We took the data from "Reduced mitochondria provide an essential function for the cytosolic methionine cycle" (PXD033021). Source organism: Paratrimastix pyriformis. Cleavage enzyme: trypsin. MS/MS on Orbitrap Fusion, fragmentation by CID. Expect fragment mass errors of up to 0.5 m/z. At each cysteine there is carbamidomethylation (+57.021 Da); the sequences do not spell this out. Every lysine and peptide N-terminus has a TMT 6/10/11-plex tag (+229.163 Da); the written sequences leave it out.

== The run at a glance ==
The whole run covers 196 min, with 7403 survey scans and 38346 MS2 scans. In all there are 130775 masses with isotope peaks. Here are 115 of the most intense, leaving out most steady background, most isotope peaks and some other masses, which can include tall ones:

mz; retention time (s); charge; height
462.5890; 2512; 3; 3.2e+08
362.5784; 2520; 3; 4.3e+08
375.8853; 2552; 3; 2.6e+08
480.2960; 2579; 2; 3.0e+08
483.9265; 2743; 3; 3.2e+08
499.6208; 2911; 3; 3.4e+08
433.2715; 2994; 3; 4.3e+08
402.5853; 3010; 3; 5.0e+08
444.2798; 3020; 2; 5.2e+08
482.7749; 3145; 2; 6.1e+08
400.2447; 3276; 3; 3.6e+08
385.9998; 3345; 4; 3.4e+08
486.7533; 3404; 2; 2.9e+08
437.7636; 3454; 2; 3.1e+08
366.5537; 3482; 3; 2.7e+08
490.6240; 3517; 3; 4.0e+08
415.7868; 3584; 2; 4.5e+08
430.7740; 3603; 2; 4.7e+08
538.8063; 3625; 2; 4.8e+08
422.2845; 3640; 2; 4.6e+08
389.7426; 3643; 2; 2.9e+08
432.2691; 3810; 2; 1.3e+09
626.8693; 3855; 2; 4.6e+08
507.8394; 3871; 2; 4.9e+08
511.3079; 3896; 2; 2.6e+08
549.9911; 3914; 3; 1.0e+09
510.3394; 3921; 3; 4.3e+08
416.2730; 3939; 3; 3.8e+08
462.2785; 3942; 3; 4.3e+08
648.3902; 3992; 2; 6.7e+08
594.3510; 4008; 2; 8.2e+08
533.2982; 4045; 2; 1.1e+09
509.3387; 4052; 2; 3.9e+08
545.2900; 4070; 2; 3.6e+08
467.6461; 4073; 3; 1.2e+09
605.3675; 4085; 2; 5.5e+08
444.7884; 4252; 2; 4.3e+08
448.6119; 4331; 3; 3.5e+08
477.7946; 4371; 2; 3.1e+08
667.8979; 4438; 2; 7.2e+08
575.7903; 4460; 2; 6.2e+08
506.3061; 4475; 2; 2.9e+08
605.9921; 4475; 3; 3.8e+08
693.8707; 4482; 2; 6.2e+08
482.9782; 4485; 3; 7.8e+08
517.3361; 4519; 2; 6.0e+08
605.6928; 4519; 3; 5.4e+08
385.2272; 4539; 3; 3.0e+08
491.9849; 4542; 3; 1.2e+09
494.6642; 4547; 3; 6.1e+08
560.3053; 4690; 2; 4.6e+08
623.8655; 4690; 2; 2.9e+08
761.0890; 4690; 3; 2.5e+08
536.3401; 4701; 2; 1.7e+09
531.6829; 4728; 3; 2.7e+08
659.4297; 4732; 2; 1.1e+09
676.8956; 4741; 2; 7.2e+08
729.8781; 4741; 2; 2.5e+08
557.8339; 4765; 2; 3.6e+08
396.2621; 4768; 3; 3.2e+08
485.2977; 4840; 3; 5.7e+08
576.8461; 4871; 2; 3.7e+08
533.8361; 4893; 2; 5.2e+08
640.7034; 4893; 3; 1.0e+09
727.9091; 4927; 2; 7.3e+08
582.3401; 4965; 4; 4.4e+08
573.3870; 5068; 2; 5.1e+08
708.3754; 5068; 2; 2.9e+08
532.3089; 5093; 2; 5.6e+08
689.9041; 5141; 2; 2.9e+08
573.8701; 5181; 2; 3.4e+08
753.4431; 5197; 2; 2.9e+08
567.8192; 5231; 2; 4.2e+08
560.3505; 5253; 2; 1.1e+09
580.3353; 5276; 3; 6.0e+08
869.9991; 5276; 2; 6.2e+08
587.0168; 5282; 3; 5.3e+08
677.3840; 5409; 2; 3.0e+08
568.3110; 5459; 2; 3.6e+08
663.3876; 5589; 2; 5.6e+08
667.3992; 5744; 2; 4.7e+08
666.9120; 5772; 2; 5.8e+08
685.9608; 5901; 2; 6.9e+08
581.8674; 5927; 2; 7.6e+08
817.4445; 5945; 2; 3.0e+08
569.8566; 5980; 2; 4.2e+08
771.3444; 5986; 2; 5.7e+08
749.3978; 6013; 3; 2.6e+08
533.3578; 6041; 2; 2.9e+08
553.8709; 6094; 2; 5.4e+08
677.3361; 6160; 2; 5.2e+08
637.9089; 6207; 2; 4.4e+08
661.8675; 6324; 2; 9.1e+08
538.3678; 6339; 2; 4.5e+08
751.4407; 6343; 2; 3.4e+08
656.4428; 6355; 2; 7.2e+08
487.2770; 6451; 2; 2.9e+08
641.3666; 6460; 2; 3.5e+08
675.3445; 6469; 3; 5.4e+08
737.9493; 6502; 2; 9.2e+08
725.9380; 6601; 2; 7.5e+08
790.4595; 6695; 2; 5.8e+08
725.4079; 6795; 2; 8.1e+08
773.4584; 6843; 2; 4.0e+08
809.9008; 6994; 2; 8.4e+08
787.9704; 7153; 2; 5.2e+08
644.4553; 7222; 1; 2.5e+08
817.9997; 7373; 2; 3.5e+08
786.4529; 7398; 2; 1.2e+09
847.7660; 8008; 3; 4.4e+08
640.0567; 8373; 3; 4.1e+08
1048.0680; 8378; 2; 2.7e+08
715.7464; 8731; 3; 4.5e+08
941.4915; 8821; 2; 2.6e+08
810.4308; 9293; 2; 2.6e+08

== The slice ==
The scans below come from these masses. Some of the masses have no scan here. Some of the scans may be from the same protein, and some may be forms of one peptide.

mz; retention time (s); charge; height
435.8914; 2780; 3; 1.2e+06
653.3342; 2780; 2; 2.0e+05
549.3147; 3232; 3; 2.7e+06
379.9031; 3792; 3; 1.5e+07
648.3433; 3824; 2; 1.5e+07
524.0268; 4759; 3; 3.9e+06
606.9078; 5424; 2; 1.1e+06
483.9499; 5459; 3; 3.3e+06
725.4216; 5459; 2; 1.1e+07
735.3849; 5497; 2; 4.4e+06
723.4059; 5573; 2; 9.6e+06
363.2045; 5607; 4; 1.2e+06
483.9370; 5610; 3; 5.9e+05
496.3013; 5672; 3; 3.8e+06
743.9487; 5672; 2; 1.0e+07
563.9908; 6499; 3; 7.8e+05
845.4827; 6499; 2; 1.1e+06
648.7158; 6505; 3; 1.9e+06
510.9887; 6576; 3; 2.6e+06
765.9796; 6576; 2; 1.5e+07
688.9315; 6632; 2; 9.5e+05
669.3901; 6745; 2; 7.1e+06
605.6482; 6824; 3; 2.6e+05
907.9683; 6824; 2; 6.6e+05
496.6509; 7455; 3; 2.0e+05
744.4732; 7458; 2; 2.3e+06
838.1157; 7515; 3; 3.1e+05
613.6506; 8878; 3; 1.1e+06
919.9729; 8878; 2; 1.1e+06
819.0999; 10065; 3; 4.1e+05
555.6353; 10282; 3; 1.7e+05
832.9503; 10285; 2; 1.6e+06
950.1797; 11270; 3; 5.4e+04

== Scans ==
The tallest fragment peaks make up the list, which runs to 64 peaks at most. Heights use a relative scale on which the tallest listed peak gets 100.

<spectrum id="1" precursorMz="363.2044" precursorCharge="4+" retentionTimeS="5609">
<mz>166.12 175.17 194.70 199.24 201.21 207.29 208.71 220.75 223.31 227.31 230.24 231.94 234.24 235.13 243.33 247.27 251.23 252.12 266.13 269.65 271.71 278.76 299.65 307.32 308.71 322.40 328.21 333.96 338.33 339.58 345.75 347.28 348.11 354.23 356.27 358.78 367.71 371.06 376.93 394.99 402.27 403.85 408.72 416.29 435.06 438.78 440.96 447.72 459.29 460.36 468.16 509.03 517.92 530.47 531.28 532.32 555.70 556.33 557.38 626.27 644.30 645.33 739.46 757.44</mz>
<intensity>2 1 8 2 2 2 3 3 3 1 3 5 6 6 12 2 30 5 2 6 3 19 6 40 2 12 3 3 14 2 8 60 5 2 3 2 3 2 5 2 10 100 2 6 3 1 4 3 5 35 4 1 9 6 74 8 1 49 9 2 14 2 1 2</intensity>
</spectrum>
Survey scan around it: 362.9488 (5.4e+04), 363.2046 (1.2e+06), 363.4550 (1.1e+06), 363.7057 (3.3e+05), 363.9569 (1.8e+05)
Candidates, best first:
- WDLLHPHFR (confidence 99%)
From: AP-3 complex subunit beta (PAPYR_3863, A0ABQ8URH9)
Assigned peaks: 278.76 y4^2 | 307.32 y7^3 | 322.40 y2 | 338.33 y5-H2O^2 | 345.75 y8^3 | 347.28 y5^2 | 403.85 y6^2 | 416.29 b1 | 459.29 y3 | 460.36 y7^2 | 517.92 y8^2 | 531.28 b2 | 532.32 b2 isotope | 556.33 y4 | 557.38 y4 isotope | 644.30 b3 | 645.33 b3 isotope | 757.44 b4

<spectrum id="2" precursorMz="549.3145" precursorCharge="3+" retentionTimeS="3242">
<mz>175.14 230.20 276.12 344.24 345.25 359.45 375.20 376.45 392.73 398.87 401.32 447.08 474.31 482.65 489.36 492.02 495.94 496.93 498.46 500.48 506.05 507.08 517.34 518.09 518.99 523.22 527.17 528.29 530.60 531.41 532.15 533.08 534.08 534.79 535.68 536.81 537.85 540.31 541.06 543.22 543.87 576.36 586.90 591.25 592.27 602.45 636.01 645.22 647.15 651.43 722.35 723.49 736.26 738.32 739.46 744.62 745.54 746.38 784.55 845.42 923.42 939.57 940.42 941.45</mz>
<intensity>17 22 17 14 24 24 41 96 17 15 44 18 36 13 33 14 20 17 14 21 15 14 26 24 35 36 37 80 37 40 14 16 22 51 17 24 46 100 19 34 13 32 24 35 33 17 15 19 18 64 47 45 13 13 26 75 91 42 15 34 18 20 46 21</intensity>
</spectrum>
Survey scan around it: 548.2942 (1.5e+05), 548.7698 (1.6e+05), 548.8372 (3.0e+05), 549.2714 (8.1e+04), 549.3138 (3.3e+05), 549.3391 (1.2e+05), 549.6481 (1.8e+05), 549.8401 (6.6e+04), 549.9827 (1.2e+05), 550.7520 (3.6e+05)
Candidates, best first:
- DEGRNPTASLK (confidence 99%)
From: Threonine synthase (PAPYR_2661, A0ABQ8UNS8)
Assigned peaks: 344.24 b4^2 | 345.25 b1 | 375.20 y5^2 | 376.45 y1 | 401.32 b5^2 | 474.31 b2 | 489.36 y2 | 500.48 b7^2 | 531.41 b3 | 576.36 y3 | 586.90 y9^2 | 636.01 b10^2 | 651.43 y10^2 | 845.42 y6

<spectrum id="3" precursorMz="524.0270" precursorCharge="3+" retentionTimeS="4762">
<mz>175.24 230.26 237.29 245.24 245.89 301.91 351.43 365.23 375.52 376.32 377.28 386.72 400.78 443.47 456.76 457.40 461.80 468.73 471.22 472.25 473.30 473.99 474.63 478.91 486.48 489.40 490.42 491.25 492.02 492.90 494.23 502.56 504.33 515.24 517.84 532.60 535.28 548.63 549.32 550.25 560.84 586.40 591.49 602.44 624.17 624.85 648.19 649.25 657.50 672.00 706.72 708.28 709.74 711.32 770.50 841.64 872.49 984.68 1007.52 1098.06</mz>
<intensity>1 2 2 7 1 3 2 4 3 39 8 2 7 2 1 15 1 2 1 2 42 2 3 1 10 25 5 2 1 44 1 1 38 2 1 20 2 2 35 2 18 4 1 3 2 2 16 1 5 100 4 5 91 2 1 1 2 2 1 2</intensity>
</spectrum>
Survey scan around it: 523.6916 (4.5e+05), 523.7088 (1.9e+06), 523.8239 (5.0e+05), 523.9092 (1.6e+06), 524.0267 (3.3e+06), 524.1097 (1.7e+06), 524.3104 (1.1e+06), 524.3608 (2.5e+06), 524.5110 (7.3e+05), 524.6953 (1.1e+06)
Candidates, best first:
- KAAALAIPK (confidence 99%)
From: AP-3 complex subunit beta (PAPYR_3863, A0ABQ8URH9)
Assigned peaks: 237.29 y2^2 | 365.23 b3^2 | 376.32 y1 | 377.28 y1 isotope | 400.78 b4^2 | 473.30 y2 | 549.32 b7^2 | 586.40 y3 | 657.50 y4 | 770.50 y5 | 984.68 b6

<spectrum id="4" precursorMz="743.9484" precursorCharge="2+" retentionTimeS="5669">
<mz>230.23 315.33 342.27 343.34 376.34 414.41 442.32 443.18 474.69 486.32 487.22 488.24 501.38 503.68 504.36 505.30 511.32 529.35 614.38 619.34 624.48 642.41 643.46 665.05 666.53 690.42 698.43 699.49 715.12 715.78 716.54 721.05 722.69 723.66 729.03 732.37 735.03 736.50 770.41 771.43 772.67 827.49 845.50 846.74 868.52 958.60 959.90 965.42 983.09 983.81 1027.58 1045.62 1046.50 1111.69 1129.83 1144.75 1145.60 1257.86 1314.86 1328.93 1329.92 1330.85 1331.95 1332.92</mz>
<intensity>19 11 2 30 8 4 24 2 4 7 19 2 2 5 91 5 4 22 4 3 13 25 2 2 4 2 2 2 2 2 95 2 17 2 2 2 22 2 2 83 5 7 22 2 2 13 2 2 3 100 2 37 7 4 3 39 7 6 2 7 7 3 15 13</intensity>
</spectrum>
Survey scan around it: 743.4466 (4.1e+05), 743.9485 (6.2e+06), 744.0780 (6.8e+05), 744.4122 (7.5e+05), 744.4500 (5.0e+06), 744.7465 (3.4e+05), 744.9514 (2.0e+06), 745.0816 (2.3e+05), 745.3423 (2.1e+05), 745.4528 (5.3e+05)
Candidates, best first:
- IVSLEPDQK (confidence 99%)
From: AP-3 complex subunit beta (PAPYR_3863, A0ABQ8URH9)
Assigned peaks: 315.33 a1 | 343.34 b1 | 376.34 y1 | 414.41 a2 | 442.32 b2 | 443.18 b2 isotope | 486.32 y2-H2O | 501.38 a3 | 504.36 y2 | 505.30 y2 isotope | 511.32 b3-H2O | 529.35 b3 | 619.34 y3 | 624.48 b4-H2O | 642.41 b4 | 643.46 b4 isotope | 698.43 y4-H2O | 716.54 y4 | 735.03 prec-H2O^2 | 771.43 b5 | 827.49 y5-H2O | 845.50 y5 | 958.60 y6 | 1027.58 y7-H2O | 1045.62 y7 | 1046.50 y7 isotope | 1111.69 b8 | 1144.75 y8 | 1145.60 y8 isotope

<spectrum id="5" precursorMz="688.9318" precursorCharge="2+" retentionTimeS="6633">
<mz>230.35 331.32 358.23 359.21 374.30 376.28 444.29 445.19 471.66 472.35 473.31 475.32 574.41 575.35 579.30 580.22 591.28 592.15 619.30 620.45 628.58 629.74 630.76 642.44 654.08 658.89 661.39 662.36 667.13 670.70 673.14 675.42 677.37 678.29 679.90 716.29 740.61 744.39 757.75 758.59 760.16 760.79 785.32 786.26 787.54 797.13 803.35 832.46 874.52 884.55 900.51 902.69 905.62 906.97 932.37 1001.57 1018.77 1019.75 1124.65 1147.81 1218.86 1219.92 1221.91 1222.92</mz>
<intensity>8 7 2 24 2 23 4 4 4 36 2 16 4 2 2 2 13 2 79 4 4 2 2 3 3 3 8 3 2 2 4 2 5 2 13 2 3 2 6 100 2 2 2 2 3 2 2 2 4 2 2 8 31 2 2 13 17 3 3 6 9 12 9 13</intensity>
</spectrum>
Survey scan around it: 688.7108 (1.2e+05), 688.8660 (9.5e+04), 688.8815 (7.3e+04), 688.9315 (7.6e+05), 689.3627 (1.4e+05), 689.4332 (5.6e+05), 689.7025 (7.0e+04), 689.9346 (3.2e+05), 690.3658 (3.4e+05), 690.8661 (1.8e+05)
Candidates, best first:
- ELFPSVVK (confidence 99%)
From: AP-3 complex subunit beta (PAPYR_3863, A0ABQ8URH9)
Assigned peaks: 359.21 b1 | 376.28 y1 | 444.29 a2 | 472.35 b2 | 473.31 b2 isotope | 475.32 y2 | 574.41 y3 | 575.35 y3 isotope | 591.28 a3 | 619.30 b3 | 620.45 b3 isotope | 661.39 y4 | 662.36 y4 isotope | 679.90 prec-H2O^2 | 740.61 y5-H2O | 758.59 y5 | 803.35 b5 | 874.52 a6 | 884.55 b6-H2O | 902.69 b6 | 905.62 y6 | 1001.57 b7 | 1018.77 y7 | 1019.75 y7 isotope

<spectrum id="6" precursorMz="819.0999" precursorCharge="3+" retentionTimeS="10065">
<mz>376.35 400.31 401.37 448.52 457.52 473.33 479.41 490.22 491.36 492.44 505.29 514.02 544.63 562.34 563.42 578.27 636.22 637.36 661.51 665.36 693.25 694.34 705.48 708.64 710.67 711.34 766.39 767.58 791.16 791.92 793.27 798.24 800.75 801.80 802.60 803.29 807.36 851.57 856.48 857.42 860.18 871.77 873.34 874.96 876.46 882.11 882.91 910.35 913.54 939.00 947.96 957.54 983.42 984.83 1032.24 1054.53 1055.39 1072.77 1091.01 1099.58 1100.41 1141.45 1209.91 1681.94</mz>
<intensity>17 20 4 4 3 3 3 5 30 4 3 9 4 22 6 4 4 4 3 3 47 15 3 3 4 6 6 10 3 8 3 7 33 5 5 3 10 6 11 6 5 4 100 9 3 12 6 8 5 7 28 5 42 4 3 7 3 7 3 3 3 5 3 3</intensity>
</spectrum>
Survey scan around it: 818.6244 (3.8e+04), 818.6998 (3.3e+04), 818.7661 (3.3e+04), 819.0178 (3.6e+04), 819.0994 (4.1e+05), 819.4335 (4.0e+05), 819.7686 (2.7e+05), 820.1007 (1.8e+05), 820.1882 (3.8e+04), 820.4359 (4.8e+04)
Candidates, best first:
- GIPPATFIEDLDTYMADK (confidence 99%)
From: Prefoldin subunit 3 (PAPYR_6203, A0ABQ8UH28)
Assigned peaks: 376.35 y1 | 400.31 b2 | 401.37 b2 isotope | 473.33 y2-H2O | 491.36 y2 | 492.44 y2 isotope | 514.02 b8^2 | 562.34 y3 | 563.42 y3 isotope | 578.27 b9^2 | 665.36 b5 | 693.25 y4 | 694.34 y4 isotope | 766.39 b6 | 800.75 b13^2 | 856.48 y5 | 857.42 y5 isotope | 873.34 b14-H2O^2 | 882.11 b14^2 | 913.54 b7 | 947.96 b15^2 | 957.54 y6 | 983.42 b16^2 | 1054.53 y7-H2O | 1055.39 y7-H2O isotope

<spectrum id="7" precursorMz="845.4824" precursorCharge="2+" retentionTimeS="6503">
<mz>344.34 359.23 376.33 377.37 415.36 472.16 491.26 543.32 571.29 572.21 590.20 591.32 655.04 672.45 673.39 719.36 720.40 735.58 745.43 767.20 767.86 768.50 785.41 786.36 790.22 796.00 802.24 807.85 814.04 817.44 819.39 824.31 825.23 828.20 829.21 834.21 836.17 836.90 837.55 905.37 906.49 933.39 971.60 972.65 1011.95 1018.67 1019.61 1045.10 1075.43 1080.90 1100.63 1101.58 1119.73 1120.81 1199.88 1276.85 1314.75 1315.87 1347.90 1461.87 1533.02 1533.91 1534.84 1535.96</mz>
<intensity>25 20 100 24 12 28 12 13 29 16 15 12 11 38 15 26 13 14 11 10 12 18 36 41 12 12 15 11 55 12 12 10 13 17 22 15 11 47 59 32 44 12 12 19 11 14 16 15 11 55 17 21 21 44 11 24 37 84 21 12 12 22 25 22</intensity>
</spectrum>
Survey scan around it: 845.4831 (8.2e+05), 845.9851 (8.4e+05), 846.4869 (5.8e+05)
Candidates, best first:
- NAGVTIWEVDK (confidence 99%)
From: Uncharacterized protein (PAPYR_4684, A0ABQ8UPE0)
Assigned peaks: 344.34 b1 | 359.23 y1-NH3 | 376.33 y1 | 377.37 y1 isotope | 415.36 b2 | 472.16 b3 | 491.26 y2 | 543.32 a4 | 571.29 b4 | 590.20 y3 | 672.45 b5 | 673.39 b5 isotope | 719.36 y4 | 720.40 y4 isotope | 768.50 b6-NH3 | 785.41 b6 | 836.90 prec-H2O^2 | 905.37 y5 | 971.60 b7 | 1018.67 y6 | 1100.63 b8 | 1101.58 y7-H2O | 1119.73 y7 | 1314.75 b10

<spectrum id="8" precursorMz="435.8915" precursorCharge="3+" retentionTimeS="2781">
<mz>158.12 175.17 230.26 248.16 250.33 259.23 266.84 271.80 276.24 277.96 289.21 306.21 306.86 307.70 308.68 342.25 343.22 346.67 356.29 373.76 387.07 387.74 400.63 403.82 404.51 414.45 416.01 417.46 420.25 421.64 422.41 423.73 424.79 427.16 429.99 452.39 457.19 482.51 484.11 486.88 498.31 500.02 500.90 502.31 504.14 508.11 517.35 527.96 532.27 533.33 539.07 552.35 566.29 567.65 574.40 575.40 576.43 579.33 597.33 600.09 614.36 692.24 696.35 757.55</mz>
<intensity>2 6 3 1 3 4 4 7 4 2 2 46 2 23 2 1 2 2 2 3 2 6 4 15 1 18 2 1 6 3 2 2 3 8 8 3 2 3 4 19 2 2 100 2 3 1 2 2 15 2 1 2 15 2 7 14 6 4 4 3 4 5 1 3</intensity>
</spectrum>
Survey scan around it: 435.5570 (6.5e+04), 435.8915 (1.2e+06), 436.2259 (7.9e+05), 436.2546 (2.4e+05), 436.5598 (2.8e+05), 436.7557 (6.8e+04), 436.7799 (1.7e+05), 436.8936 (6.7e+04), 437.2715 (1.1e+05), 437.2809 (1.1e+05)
Candidates, best first:
- LRDCPEMR (confidence 99%)
From: Long chain acyl-CoA synthetase 7 (PAPYR_4193, A0ABQ8UP42)
Assigned peaks: 158.12 y1-NH3 | 175.17 y1 | 266.84 y4^2 | 306.21 y2 | 307.70 b3^2 | 343.22 b1 | 387.74 b4^2 | 500.90 b6^2 | 532.27 y4 | 533.33 y4 isotope | 566.29 b7^2 | 597.33 b3-NH3 | 614.36 b3 | 692.24 y5

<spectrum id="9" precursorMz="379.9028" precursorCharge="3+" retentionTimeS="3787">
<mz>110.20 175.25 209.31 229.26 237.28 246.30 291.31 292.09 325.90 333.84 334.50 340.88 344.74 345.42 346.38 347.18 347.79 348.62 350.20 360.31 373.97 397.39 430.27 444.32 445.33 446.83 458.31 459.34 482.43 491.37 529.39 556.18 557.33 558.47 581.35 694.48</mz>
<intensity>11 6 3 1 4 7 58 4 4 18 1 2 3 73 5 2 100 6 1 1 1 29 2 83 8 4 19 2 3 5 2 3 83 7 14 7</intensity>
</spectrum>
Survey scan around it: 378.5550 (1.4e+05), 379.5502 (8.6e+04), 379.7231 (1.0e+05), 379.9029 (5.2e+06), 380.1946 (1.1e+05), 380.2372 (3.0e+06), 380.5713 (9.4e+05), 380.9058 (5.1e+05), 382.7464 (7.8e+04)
Candidates, best first:
- DIVHVVAR (confidence 99%)
From: AP-3 complex subunit beta (PAPYR_3863, A0ABQ8URH9)
Assigned peaks: 110.20 imm. H | 175.25 y1 | 246.30 y2 | 291.31 y5^2 | 345.42 y3 | 347.79 b4^2 | 397.39 y7^2 or b5^2 | 444.32 y4 | 445.33 y4 isotope | 446.83 b6^2 | 458.31 b2 | 459.34 b2 isotope | 482.43 b7^2 | 529.39 a3 | 557.33 b3 | 558.47 b3 isotope | 581.35 y5 | 694.48 b4

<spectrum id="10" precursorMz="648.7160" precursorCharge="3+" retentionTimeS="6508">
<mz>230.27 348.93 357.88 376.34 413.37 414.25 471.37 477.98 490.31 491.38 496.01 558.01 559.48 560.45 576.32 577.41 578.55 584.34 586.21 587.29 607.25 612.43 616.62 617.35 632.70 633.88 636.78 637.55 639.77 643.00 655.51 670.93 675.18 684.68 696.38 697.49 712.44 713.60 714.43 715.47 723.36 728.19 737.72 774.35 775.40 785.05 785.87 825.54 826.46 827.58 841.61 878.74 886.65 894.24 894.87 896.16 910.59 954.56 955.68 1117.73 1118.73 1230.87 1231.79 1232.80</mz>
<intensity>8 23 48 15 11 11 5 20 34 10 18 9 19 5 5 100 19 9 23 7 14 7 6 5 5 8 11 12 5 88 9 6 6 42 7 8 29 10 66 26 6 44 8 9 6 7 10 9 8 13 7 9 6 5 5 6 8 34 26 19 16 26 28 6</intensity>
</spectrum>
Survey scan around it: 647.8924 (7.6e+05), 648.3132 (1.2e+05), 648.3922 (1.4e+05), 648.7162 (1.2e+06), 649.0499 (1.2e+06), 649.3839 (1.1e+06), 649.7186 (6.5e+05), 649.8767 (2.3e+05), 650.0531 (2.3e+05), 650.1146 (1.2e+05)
Candidates, best first:
- QILAGLEYLHSNK (confidence 99%)
From: Mitogen-activated protein kinase kinase kinase 2 (PAPYR_4265, A0ABQ8UJZ0)
Assigned peaks: 357.88 y4^2 | 376.34 y1 | 413.37 b6^2 | 414.25 y5^2 | 471.37 b2 | 477.98 b7^2 | 490.31 y2 | 491.38 y2 isotope | 496.01 y6^2 | 559.48 b8^2 | 577.41 y3 | 578.55 y3 isotope | 584.34 b3 | 637.55 b4-H2O | 643.00 prec-H2O^3 | 655.51 b4 | 684.68 b10^2 | 696.38 y4-H2O | 697.49 y4-NH3 | 712.44 b5 | 713.60 b5 isotope | 714.43 y4 | 715.47 y4 isotope | 728.19 b11^2 | 737.72 y11^2 | 825.54 b6 | 827.58 y5 | 954.56 b7 | 955.68 b7 isotope | 1117.73 b8 | 1118.73 b8 isotope | 1230.87 b9

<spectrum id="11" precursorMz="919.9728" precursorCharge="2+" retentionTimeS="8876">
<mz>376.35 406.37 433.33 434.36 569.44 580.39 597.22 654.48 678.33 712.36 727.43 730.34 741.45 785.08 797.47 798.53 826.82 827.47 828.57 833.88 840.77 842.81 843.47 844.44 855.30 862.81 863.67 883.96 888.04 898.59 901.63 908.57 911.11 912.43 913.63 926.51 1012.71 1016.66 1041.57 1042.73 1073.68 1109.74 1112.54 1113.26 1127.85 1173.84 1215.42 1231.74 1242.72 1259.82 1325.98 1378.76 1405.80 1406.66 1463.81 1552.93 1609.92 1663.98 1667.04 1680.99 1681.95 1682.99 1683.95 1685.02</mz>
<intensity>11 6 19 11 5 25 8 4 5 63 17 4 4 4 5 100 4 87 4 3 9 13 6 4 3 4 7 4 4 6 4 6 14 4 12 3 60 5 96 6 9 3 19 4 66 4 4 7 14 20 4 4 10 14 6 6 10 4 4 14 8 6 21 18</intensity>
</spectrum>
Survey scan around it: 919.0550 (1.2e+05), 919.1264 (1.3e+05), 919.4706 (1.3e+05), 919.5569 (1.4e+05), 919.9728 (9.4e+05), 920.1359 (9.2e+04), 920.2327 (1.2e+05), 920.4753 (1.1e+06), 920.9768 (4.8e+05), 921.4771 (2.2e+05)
Candidates, best first:
- GFYDDVDAFFGK (confidence 99%)
From: AP-3 complex subunit beta (PAPYR_3863, A0ABQ8URH9)
Assigned peaks: 376.35 y1 | 406.37 a2 | 433.33 y2 | 569.44 a3 | 580.39 y3 | 597.22 b3 | 712.36 b4 | 727.43 y4 | 798.53 y5 | 827.47 b5 | 828.57 b5 isotope | 898.59 a6 | 908.57 b6-H2O | 911.11 prec-H2O^2 | 913.63 y6 | 926.51 b6 | 1012.71 y7 | 1041.57 b7 | 1042.73 b7 isotope | 1109.74 y8-H2O | 1112.54 b8 | 1127.85 y8 | 1231.74 a9 | 1242.72 y9 | 1259.82 b9 | 1378.76 a10 | 1405.80 y10 | 1406.66 b10 | 1463.81 b11 | 1552.93 y11

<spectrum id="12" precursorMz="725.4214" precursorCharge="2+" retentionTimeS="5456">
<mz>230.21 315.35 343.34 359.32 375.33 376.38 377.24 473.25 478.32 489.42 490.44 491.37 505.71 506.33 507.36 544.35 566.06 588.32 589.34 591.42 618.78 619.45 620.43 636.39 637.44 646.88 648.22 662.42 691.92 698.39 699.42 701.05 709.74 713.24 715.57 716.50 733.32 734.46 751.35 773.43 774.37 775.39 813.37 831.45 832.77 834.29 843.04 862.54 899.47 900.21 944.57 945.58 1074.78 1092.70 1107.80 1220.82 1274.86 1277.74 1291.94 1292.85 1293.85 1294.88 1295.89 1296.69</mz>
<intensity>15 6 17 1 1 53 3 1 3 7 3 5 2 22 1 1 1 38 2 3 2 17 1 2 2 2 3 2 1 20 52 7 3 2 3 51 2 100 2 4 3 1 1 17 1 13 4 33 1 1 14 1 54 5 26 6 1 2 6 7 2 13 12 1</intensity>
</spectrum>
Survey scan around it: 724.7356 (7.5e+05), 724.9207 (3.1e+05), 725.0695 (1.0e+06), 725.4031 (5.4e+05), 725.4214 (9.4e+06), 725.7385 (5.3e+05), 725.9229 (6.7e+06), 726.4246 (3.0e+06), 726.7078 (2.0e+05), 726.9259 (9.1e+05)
Candidates, best first:
- LYLDQPDK (confidence 99%)
From: AP-3 complex subunit beta (PAPYR_3863, A0ABQ8URH9)
Assigned peaks: 315.35 a1 | 343.34 b1 | 376.38 y1 | 377.24 y1 isotope | 478.32 a2 | 491.37 y2 | 506.33 b2 | 507.36 b2 isotope | 588.32 y3 | 589.34 y3 isotope | 591.42 a3 | 619.45 b3 | 620.43 b3 isotope | 698.39 y4-H2O | 699.42 y4-NH3 | 734.46 b4 | 831.45 y5 | 862.54 b5 | 944.57 y6 | 945.58 y6 isotope | 1074.78 b7 | 1107.80 y7

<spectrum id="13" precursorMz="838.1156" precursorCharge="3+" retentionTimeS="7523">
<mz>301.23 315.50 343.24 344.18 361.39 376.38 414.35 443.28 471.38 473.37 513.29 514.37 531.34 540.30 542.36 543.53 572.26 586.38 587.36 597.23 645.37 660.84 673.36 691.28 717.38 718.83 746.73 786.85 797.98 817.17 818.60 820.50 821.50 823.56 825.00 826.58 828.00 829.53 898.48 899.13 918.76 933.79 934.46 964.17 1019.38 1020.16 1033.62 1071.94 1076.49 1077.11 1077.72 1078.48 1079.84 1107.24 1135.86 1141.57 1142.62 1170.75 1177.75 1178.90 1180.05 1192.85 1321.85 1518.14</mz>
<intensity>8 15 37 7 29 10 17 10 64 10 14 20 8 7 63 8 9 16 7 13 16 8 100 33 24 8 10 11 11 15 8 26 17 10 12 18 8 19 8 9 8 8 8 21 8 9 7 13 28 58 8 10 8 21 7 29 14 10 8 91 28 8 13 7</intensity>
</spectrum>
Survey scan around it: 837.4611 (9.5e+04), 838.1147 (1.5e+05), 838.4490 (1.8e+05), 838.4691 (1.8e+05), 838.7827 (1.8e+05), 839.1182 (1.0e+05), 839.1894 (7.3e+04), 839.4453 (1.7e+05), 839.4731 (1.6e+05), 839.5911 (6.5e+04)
Candidates, best first:
- AATLMGCSGIELFVKDEGR (confidence 99%)
From: Threonine synthase (PAPYR_2661, A0ABQ8UNS8)
Assigned peaks: 301.23 b1 | 343.24 y3-H2O | 361.39 y3 | 473.37 b3 | 586.38 b4 | 660.84 b11^2 | 717.38 b5 or b12^2 | 746.73 y11^2 | 898.48 y14^2 | 934.46 b7 | 964.17 y15^2 | 1019.38 b15^2 | 1076.49 b16^2 | 1078.48 b9 | 1079.84 y7 | 1141.57 b17^2 | 1192.85 y8 | 1321.85 y9

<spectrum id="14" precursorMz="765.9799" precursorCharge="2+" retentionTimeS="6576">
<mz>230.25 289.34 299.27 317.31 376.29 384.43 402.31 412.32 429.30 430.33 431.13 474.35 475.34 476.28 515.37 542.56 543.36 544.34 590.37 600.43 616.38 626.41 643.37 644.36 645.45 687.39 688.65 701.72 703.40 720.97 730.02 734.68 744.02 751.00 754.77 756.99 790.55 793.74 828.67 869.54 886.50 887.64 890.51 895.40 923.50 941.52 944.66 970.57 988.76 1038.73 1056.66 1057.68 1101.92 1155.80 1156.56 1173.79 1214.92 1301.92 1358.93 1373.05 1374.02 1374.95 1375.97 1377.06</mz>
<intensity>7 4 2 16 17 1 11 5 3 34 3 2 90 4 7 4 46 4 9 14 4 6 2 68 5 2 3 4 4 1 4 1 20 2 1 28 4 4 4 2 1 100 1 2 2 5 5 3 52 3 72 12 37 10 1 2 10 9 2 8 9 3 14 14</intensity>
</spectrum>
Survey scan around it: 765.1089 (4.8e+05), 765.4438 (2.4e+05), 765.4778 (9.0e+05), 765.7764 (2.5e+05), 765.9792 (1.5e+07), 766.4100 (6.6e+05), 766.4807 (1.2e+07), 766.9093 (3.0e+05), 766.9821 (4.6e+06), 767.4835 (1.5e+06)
Candidates, best first:
- SIITPSLDVK (confidence 99%)
From: AP-3 complex subunit beta (PAPYR_3863, A0ABQ8URH9)
Assigned peaks: 289.34 a1 | 317.31 b1 | 376.29 y1 | 402.31 a2 | 412.32 b2-H2O | 430.33 b2 | 475.34 y2 | 476.28 y2 isotope | 515.37 a3 | 542.56 y8-H2O^2 | 543.36 b3 | 544.34 b3 isotope | 590.37 y3 | 616.38 a4 | 626.41 b4-H2O | 644.36 b4 | 645.45 b4 isotope | 703.40 y4 | 756.99 prec-H2O^2 | 790.55 y5 | 828.67 b6 | 869.54 y6-H2O | 887.64 y6 | 941.52 b7 | 970.57 y7-H2O | 988.76 y7 | 1038.73 b8-H2O | 1056.66 b8 | 1057.68 b8 isotope | 1101.92 y8 | 1155.80 b9 | 1214.92 y9

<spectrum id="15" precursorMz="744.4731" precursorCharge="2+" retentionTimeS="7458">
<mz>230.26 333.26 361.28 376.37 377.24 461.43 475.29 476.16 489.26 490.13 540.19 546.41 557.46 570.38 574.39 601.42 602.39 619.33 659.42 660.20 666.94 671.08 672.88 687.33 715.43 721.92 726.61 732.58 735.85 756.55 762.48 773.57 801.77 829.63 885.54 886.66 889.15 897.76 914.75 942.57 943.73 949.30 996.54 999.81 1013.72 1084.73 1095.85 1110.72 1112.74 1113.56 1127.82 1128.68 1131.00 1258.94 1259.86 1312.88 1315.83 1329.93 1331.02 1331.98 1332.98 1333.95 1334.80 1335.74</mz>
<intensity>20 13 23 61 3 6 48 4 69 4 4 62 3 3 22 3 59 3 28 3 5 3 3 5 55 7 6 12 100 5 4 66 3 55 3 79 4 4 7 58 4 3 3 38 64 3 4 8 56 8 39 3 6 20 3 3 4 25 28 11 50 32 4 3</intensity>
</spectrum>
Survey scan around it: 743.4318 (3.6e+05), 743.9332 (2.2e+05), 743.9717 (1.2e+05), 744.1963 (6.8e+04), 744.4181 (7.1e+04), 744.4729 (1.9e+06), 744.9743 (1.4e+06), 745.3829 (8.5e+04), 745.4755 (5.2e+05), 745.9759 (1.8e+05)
Candidates, best first:
- MQILNLAVK (confidence 99%)
From: AP-3 complex subunit beta (PAPYR_3863, A0ABQ8URH9)
Assigned peaks: 333.26 a1 | 361.28 b1 | 376.37 y1 | 377.24 y1 isotope | 461.43 a2 | 475.29 y2 | 476.16 y2 isotope | 489.26 b2 | 490.13 b2 isotope | 546.41 y3 | 574.39 a3 | 602.39 b3 | 659.42 y4 | 715.43 b4 | 735.85 prec-H2O^2 | 756.55 y5-NH3 | 773.57 y5 | 829.63 b5 | 886.66 y6 | 942.57 b6 | 943.73 b6 isotope | 996.54 b7-NH3 | 999.81 y7 | 1013.72 b7 | 1084.73 a8 | 1095.85 b8-NH3 | 1110.72 y8-NH3 | 1112.74 b8 | 1113.56 b8 isotope | 1127.82 y8 | 1128.68 y8 isotope

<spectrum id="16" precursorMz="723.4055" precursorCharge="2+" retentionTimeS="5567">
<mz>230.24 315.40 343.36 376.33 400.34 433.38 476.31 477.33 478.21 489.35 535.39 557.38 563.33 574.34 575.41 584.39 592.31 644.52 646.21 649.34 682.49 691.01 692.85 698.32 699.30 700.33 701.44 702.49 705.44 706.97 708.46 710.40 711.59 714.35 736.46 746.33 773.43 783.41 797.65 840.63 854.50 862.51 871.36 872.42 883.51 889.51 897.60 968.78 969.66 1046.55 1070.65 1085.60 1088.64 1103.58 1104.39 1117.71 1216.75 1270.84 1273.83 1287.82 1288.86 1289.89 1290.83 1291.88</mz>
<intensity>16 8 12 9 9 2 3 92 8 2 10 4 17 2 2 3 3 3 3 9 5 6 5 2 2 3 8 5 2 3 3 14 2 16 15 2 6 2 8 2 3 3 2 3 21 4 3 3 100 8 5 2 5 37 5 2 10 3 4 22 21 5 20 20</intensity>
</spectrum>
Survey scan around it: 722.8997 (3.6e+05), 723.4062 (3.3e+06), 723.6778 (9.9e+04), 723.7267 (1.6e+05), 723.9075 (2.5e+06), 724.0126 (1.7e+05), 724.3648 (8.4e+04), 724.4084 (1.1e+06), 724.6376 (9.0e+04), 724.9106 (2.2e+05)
Candidates, best first:
- IGYFSGDTK (confidence 99%)
From: Long chain acyl-CoA synthetase 7 (PAPYR_4193, A0ABQ8UP42)
Assigned peaks: 315.40 a1 | 343.36 b1 | 376.33 y1 | 400.34 b2 | 477.33 y2 | 478.21 y2 isotope | 535.39 a3 | 563.33 b3 | 574.34 y3-H2O | 592.31 y3 | 649.34 y4 | 682.49 a4 | 710.40 b4 | 711.59 b4 isotope | 714.35 prec-H2O^2 | 736.46 y5 | 854.50 b6 | 883.51 y6 | 969.66 b7 | 1046.55 y7 | 1070.65 b8 | 1085.60 y8-H2O | 1103.58 y8 | 1104.39 y8 isotope

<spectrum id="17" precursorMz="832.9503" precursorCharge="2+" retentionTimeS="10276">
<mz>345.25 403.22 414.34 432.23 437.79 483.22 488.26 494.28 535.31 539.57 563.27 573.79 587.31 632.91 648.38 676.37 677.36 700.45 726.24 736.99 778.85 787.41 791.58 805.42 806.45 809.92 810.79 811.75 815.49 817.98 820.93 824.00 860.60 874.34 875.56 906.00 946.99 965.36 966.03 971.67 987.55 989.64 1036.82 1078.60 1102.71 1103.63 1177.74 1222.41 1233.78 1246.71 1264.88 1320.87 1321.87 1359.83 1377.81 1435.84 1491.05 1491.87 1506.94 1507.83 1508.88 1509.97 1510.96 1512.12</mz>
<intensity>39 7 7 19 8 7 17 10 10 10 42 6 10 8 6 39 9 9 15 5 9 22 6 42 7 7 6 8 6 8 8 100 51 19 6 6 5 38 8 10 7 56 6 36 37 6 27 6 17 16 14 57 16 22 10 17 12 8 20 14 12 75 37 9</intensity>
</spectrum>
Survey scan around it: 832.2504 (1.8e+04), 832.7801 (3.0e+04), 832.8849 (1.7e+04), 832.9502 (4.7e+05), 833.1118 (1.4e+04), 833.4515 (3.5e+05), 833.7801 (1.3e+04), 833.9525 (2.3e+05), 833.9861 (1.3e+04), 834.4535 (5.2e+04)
Candidates, best first:
- DSMIECIVSLLR (confidence 99%)
From: AP-3 complex subunit beta (PAPYR_3863, A0ABQ8URH9)
Assigned peaks: 345.25 b1 | 414.34 b2-H2O | 432.23 b2 | 488.26 y4 | 535.31 a3 | 563.27 b3 | 587.31 y5 | 648.38 a4 | 676.37 b4 | 677.36 b4 isotope | 700.45 y6 | 787.41 b5-H2O | 805.42 b5 | 806.45 b5 isotope | 824.00 prec-H2O^2 | 860.60 y7 | 965.36 b6 | 971.67 y8-H2O | 989.64 y8 | 1078.60 b7 | 1102.71 y9 | 1103.63 y9 isotope | 1177.74 b8 | 1233.78 y10 | 1246.71 b9-H2O | 1320.87 y11 | 1321.87 y11 isotope | 1359.83 b10-H2O | 1377.81 b10

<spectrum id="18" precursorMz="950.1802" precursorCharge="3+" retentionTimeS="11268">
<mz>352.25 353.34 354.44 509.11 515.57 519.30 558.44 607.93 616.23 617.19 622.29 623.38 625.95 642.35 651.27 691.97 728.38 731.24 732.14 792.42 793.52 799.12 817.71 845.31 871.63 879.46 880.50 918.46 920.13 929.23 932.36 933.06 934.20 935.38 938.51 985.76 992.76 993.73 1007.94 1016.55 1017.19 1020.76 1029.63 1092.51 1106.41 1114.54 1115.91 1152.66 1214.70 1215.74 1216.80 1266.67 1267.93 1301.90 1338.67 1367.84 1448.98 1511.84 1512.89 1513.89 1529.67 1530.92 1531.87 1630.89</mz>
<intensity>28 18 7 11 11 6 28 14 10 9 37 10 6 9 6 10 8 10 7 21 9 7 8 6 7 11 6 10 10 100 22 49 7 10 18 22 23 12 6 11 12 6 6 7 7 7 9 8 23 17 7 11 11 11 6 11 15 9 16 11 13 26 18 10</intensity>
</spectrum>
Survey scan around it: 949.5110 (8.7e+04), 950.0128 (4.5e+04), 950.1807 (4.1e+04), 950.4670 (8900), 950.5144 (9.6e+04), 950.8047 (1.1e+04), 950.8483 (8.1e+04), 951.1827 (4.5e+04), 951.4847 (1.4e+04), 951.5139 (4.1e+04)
Candidates, best first:
- FAAPDWVVVSVGDGNIISGIW(kyn)SGLR (confidence 80%)
From: Threonine synthase (PAPYR_2661, A0ABQ8UNS8), if the peptide is right
Assigned peaks: 519.30 b3 | 558.44 b8^2 | 607.93 b9^2 | 616.23 b4 | 622.29 y5 | 623.38 y5 isotope | 792.42 y7 | 793.52 y7 isotope | 879.46 y8 | 880.50 y8 isotope | 920.13 b16-H2O^2 | 929.23 b16^2 | 985.76 b17^2 | 1016.55 b7 | 1214.70 b9 | 1215.74 b9 isotope

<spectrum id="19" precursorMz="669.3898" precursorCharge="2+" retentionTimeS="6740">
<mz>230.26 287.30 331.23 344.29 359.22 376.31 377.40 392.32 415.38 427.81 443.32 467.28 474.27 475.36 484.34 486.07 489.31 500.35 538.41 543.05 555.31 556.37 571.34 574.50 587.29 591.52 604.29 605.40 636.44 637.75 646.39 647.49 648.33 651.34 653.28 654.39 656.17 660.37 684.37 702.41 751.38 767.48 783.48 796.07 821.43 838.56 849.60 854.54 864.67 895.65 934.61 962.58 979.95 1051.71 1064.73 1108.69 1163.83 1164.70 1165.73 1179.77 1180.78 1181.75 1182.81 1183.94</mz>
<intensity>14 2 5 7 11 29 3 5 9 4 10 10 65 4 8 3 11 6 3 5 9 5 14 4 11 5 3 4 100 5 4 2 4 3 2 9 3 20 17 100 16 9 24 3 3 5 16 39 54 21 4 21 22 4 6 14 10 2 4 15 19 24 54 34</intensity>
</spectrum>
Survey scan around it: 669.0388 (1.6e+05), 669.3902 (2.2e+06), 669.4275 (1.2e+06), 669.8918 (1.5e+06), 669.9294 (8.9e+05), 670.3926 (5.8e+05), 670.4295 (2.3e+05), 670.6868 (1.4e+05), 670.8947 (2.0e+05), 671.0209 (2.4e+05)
Candidates, best first:
- EDLDFLK (confidence 99%)
From: Prefoldin subunit 3 (PAPYR_6203, A0ABQ8UH28)
Assigned peaks: 331.23 a1 | 359.22 b1 | 376.31 y1 | 377.40 y1 isotope | 474.27 b2 | 475.36 b2 isotope | 489.31 y2 | 587.29 b3 | 636.44 y3 | 660.37 prec-H2O^2 | 684.37 b4-H2O | 702.41 b4 | 751.38 y4 | 821.43 a5 | 849.60 b5 | 864.67 y5 | 934.61 a6 | 962.58 b6

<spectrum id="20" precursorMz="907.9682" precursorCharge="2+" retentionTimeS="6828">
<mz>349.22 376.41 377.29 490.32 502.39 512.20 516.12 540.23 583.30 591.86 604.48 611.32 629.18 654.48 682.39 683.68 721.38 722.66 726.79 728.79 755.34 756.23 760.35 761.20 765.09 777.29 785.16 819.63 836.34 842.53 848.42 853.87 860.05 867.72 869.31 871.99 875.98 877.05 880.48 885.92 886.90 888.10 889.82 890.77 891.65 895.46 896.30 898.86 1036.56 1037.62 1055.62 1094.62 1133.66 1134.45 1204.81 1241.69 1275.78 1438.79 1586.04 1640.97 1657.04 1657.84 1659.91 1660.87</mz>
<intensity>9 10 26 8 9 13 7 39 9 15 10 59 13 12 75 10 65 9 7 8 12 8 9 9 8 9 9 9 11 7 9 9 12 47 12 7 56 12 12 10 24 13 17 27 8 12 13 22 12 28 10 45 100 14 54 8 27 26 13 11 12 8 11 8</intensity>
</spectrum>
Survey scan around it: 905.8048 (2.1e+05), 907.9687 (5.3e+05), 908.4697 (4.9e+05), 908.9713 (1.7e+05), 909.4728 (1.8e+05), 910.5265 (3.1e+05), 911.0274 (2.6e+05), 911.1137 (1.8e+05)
Candidates, best first:
- FYAAPEADFTQAVR (confidence 99%)
From: AP-3 complex subunit beta (PAPYR_3863, A0ABQ8URH9)
Assigned peaks: 349.22 a1 | 377.29 b1 | 512.20 a2 | 540.23 b2 | 583.30 a3 | 611.32 b3 | 654.48 a4 | 682.39 b4 | 721.38 y6 | 836.34 y7 | 880.48 a6 | 898.86 prec-H2O^2 | 1036.56 y9 | 1094.62 b8 | 1133.66 y10 | 1204.81 y11 | 1241.69 b9 | 1275.78 y12 | 1438.79 y13 | 1640.97 b13

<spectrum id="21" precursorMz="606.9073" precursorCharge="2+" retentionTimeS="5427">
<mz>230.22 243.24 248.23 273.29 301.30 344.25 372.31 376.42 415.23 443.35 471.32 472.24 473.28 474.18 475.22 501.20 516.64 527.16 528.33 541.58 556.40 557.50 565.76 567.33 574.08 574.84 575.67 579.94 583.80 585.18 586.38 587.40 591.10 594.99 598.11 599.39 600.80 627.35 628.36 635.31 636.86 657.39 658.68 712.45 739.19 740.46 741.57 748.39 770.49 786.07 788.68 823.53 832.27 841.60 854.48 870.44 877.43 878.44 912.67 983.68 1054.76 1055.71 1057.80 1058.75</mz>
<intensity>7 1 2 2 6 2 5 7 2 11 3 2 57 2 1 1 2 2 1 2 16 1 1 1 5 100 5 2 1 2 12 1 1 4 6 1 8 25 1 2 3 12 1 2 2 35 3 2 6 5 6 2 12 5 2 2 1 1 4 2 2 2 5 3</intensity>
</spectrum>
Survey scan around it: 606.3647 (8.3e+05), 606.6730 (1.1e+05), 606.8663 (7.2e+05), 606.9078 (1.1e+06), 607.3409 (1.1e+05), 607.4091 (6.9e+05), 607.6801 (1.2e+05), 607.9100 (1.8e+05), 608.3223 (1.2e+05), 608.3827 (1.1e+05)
Relative to scan 3, the neutral mass is about 357.26 Da lighter. Recurring here: that scan's y1, y2, y3, y4 and y5. Shifted by that mass: that scan's b6 to 627.35 (b5 here).
Candidates, best first:
- AAALAIPK (confidence 99%)
From: AP-3 complex subunit beta (PAPYR_3863, A0ABQ8URH9)
Assigned peaks: 301.30 b1 | 372.31 b2 | 376.42 y1 | 443.35 b3 | 473.28 y2 | 474.18 y2 isotope | 556.40 b4 | 557.50 b4 isotope | 586.38 y3 | 587.40 y3 isotope | 598.11 prec-H2O^2 | 627.35 b5 | 628.36 b5 isotope | 657.39 y4 | 712.45 a6 | 740.46 b6 | 741.57 b6 isotope | 770.49 y5 | 841.60 y6 | 912.67 y7

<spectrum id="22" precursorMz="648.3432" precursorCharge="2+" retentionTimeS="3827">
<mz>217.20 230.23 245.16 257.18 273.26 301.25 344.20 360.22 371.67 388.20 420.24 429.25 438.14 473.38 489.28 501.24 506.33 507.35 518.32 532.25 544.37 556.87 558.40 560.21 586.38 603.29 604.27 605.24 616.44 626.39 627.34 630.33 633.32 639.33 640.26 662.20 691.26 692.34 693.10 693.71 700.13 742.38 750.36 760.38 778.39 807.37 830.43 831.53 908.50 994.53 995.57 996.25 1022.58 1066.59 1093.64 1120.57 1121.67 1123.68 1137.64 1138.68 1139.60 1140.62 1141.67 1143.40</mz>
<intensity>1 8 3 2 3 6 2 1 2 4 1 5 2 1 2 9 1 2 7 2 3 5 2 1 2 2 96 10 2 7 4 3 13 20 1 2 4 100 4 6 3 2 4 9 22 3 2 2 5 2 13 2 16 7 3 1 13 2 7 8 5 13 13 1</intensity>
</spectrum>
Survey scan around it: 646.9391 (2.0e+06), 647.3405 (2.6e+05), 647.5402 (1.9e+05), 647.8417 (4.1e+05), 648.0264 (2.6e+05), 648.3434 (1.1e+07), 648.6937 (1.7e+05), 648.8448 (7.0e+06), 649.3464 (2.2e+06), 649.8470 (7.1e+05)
Candidates, best first:
- ASTDSSPFVR (confidence 99%)
From: AP-3 complex subunit beta (PAPYR_3863, A0ABQ8URH9)
Assigned peaks: 257.18 y2-NH3 | 273.26 a1 | 301.25 b1 | 388.20 b2 | 489.28 b3 | 501.24 y4-NH3 | 518.32 y4 | 604.27 b4 | 639.33 prec-H2O^2 | 691.26 b5 | 692.34 y6 | 750.36 a6 | 760.38 b6-H2O | 778.39 b6 | 807.37 y7 | 908.50 y8 | 995.57 y9 | 1022.58 b8 | 1093.64 a9 | 1121.67 b9

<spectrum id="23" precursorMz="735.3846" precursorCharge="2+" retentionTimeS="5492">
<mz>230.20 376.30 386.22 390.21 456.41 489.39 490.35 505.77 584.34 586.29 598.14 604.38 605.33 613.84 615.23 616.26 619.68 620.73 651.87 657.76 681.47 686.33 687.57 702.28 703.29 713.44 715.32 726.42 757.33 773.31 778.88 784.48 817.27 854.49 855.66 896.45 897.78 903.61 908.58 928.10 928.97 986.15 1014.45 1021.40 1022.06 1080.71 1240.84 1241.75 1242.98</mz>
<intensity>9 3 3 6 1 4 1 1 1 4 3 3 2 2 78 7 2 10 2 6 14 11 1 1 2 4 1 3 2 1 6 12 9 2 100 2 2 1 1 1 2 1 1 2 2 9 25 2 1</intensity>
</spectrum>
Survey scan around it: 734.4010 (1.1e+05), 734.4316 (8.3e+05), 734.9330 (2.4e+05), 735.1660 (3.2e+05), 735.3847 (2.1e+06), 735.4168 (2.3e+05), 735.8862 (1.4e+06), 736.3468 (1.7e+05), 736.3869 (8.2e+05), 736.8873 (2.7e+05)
Candidates, best first:
- IIQEAAPQCPN (confidence 99%)
From: Long chain acyl-CoA synthetase 7 (PAPYR_4193, A0ABQ8UP42)
Assigned peaks: 230.20 y2 | 390.21 y3 | 598.14 y5-NH3 | 615.23 y5 | 616.26 y5 isotope | 686.33 y6 | 713.44 b4 | 726.42 prec-H2O^2 | 784.48 b5 | 855.66 b6 | 1080.71 b8 | 1240.84 b9 | 1241.75 b9 isotope

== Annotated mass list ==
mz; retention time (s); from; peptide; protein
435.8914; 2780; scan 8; LRDCPEMR; Long chain acyl-CoA synthetase 7 (A0ABQ8UP42)
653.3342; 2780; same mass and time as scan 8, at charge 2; LRDCPEMR; Long chain acyl-CoA synthetase 7 (A0ABQ8UP42)
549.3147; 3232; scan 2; DEGRNPTASLK; Threonine synthase (A0ABQ8UNS8)
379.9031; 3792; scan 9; DIVHVVAR; AP-3 complex subunit beta (A0ABQ8URH9)
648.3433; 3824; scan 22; ASTDSSPFVR; AP-3 complex subunit beta (A0ABQ8URH9)
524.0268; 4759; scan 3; KAAALAIPK; AP-3 complex subunit beta (A0ABQ8URH9)
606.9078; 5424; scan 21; AAALAIPK; AP-3 complex subunit beta (A0ABQ8URH9)
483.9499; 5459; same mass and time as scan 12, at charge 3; LYLDQPDK; AP-3 complex subunit beta (A0ABQ8URH9)
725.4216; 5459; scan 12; LYLDQPDK; AP-3 complex subunit beta (A0ABQ8URH9)
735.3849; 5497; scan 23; IIQEAAPQCPN; Long chain acyl-CoA synthetase 7 (A0ABQ8UP42)
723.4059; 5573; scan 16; IGYFSGDTK; Long chain acyl-CoA synthetase 7 (A0ABQ8UP42)
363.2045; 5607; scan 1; WDLLHPHFR; AP-3 complex subunit beta (A0ABQ8URH9)
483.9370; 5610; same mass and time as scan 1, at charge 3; WDLLHPHFR; AP-3 complex subunit beta (A0ABQ8URH9)
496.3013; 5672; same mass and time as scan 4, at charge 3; IVSLEPDQK; AP-3 complex subunit beta (A0ABQ8URH9)
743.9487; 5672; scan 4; IVSLEPDQK; AP-3 complex subunit beta (A0ABQ8URH9)
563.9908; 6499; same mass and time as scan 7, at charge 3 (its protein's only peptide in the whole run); NAGVTIWEVDK; Uncharacterized protein (A0ABQ8UPE0) (rests on one peptide)
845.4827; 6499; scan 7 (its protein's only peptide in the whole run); NAGVTIWEVDK; Uncharacterized protein (A0ABQ8UPE0) (rests on one peptide)
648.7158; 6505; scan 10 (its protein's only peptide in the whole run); QILAGLEYLHSNK; Mitogen-activated protein kinase kinase kinase 2 (A0ABQ8UJZ0) (rests on one peptide)
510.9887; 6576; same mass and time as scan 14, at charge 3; SIITPSLDVK; AP-3 complex subunit beta (A0ABQ8URH9)
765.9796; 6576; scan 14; SIITPSLDVK; AP-3 complex subunit beta (A0ABQ8URH9)
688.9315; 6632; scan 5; ELFPSVVK; AP-3 complex subunit beta (A0ABQ8URH9)
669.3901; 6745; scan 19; EDLDFLK; Prefoldin subunit 3 (A0ABQ8UH28)
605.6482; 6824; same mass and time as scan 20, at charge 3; FYAAPEADFTQAVR; AP-3 complex subunit beta (A0ABQ8URH9)
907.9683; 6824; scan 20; FYAAPEADFTQAVR; AP-3 complex subunit beta (A0ABQ8URH9)
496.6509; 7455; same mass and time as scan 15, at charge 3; MQILNLAVK; AP-3 complex subunit beta (A0ABQ8URH9)
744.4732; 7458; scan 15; MQILNLAVK; AP-3 complex subunit beta (A0ABQ8URH9)
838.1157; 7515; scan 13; AATLMGCSGIELFVKDEGR; Threonine synthase (A0ABQ8UNS8)
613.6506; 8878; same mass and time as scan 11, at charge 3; GFYDDVDAFFGK; AP-3 complex subunit beta (A0ABQ8URH9)
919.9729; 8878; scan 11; GFYDDVDAFFGK; AP-3 complex subunit beta (A0ABQ8URH9)
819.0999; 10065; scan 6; GIPPATFIEDLDTYMADK; Prefoldin subunit 3 (A0ABQ8UH28)
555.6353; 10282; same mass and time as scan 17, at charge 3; DSMIECIVSLLR; AP-3 complex subunit beta (A0ABQ8URH9)
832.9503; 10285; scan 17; DSMIECIVSLLR; AP-3 complex subunit beta (A0ABQ8URH9)
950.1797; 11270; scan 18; FAAPDWVVVSVGDGNIISGIW(kyn)SGLR (uncertain); Threonine synthase (A0ABQ8UNS8), if the peptide is right

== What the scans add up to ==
- Scans 1, 3, 4, 5, 9, 11, 12, 14, 15, 17, 20, 21 and 22: 13 peptides of AP-3 complex subunit beta (PAPYR_3863, A0ABQ8URH9). These scans cover residues 51-68, 120-127, 132-171, 193-201, 268-279, 347-360 and 579-595 of its 1070 residues.
- Scans 2 and 13: 2 peptides of Threonine synthase (PAPYR_2661, A0ABQ8UNS8). These scans cover residues 88-113 of its 444 residues. Scan 18 may belong here too.
- Scans 6 and 19: 2 peptides of Prefoldin subunit 3 (PAPYR_6203, A0ABQ8UH28). These scans cover residues 25-42 and 158-164 of its 206 residues.
- Scans 8, 16 and 23: 3 peptides of Long chain acyl-CoA synthetase 7 (PAPYR_4193, A0ABQ8UP42). These scans cover residues 394-404, 604-612 and 750-757 of its 972 residues.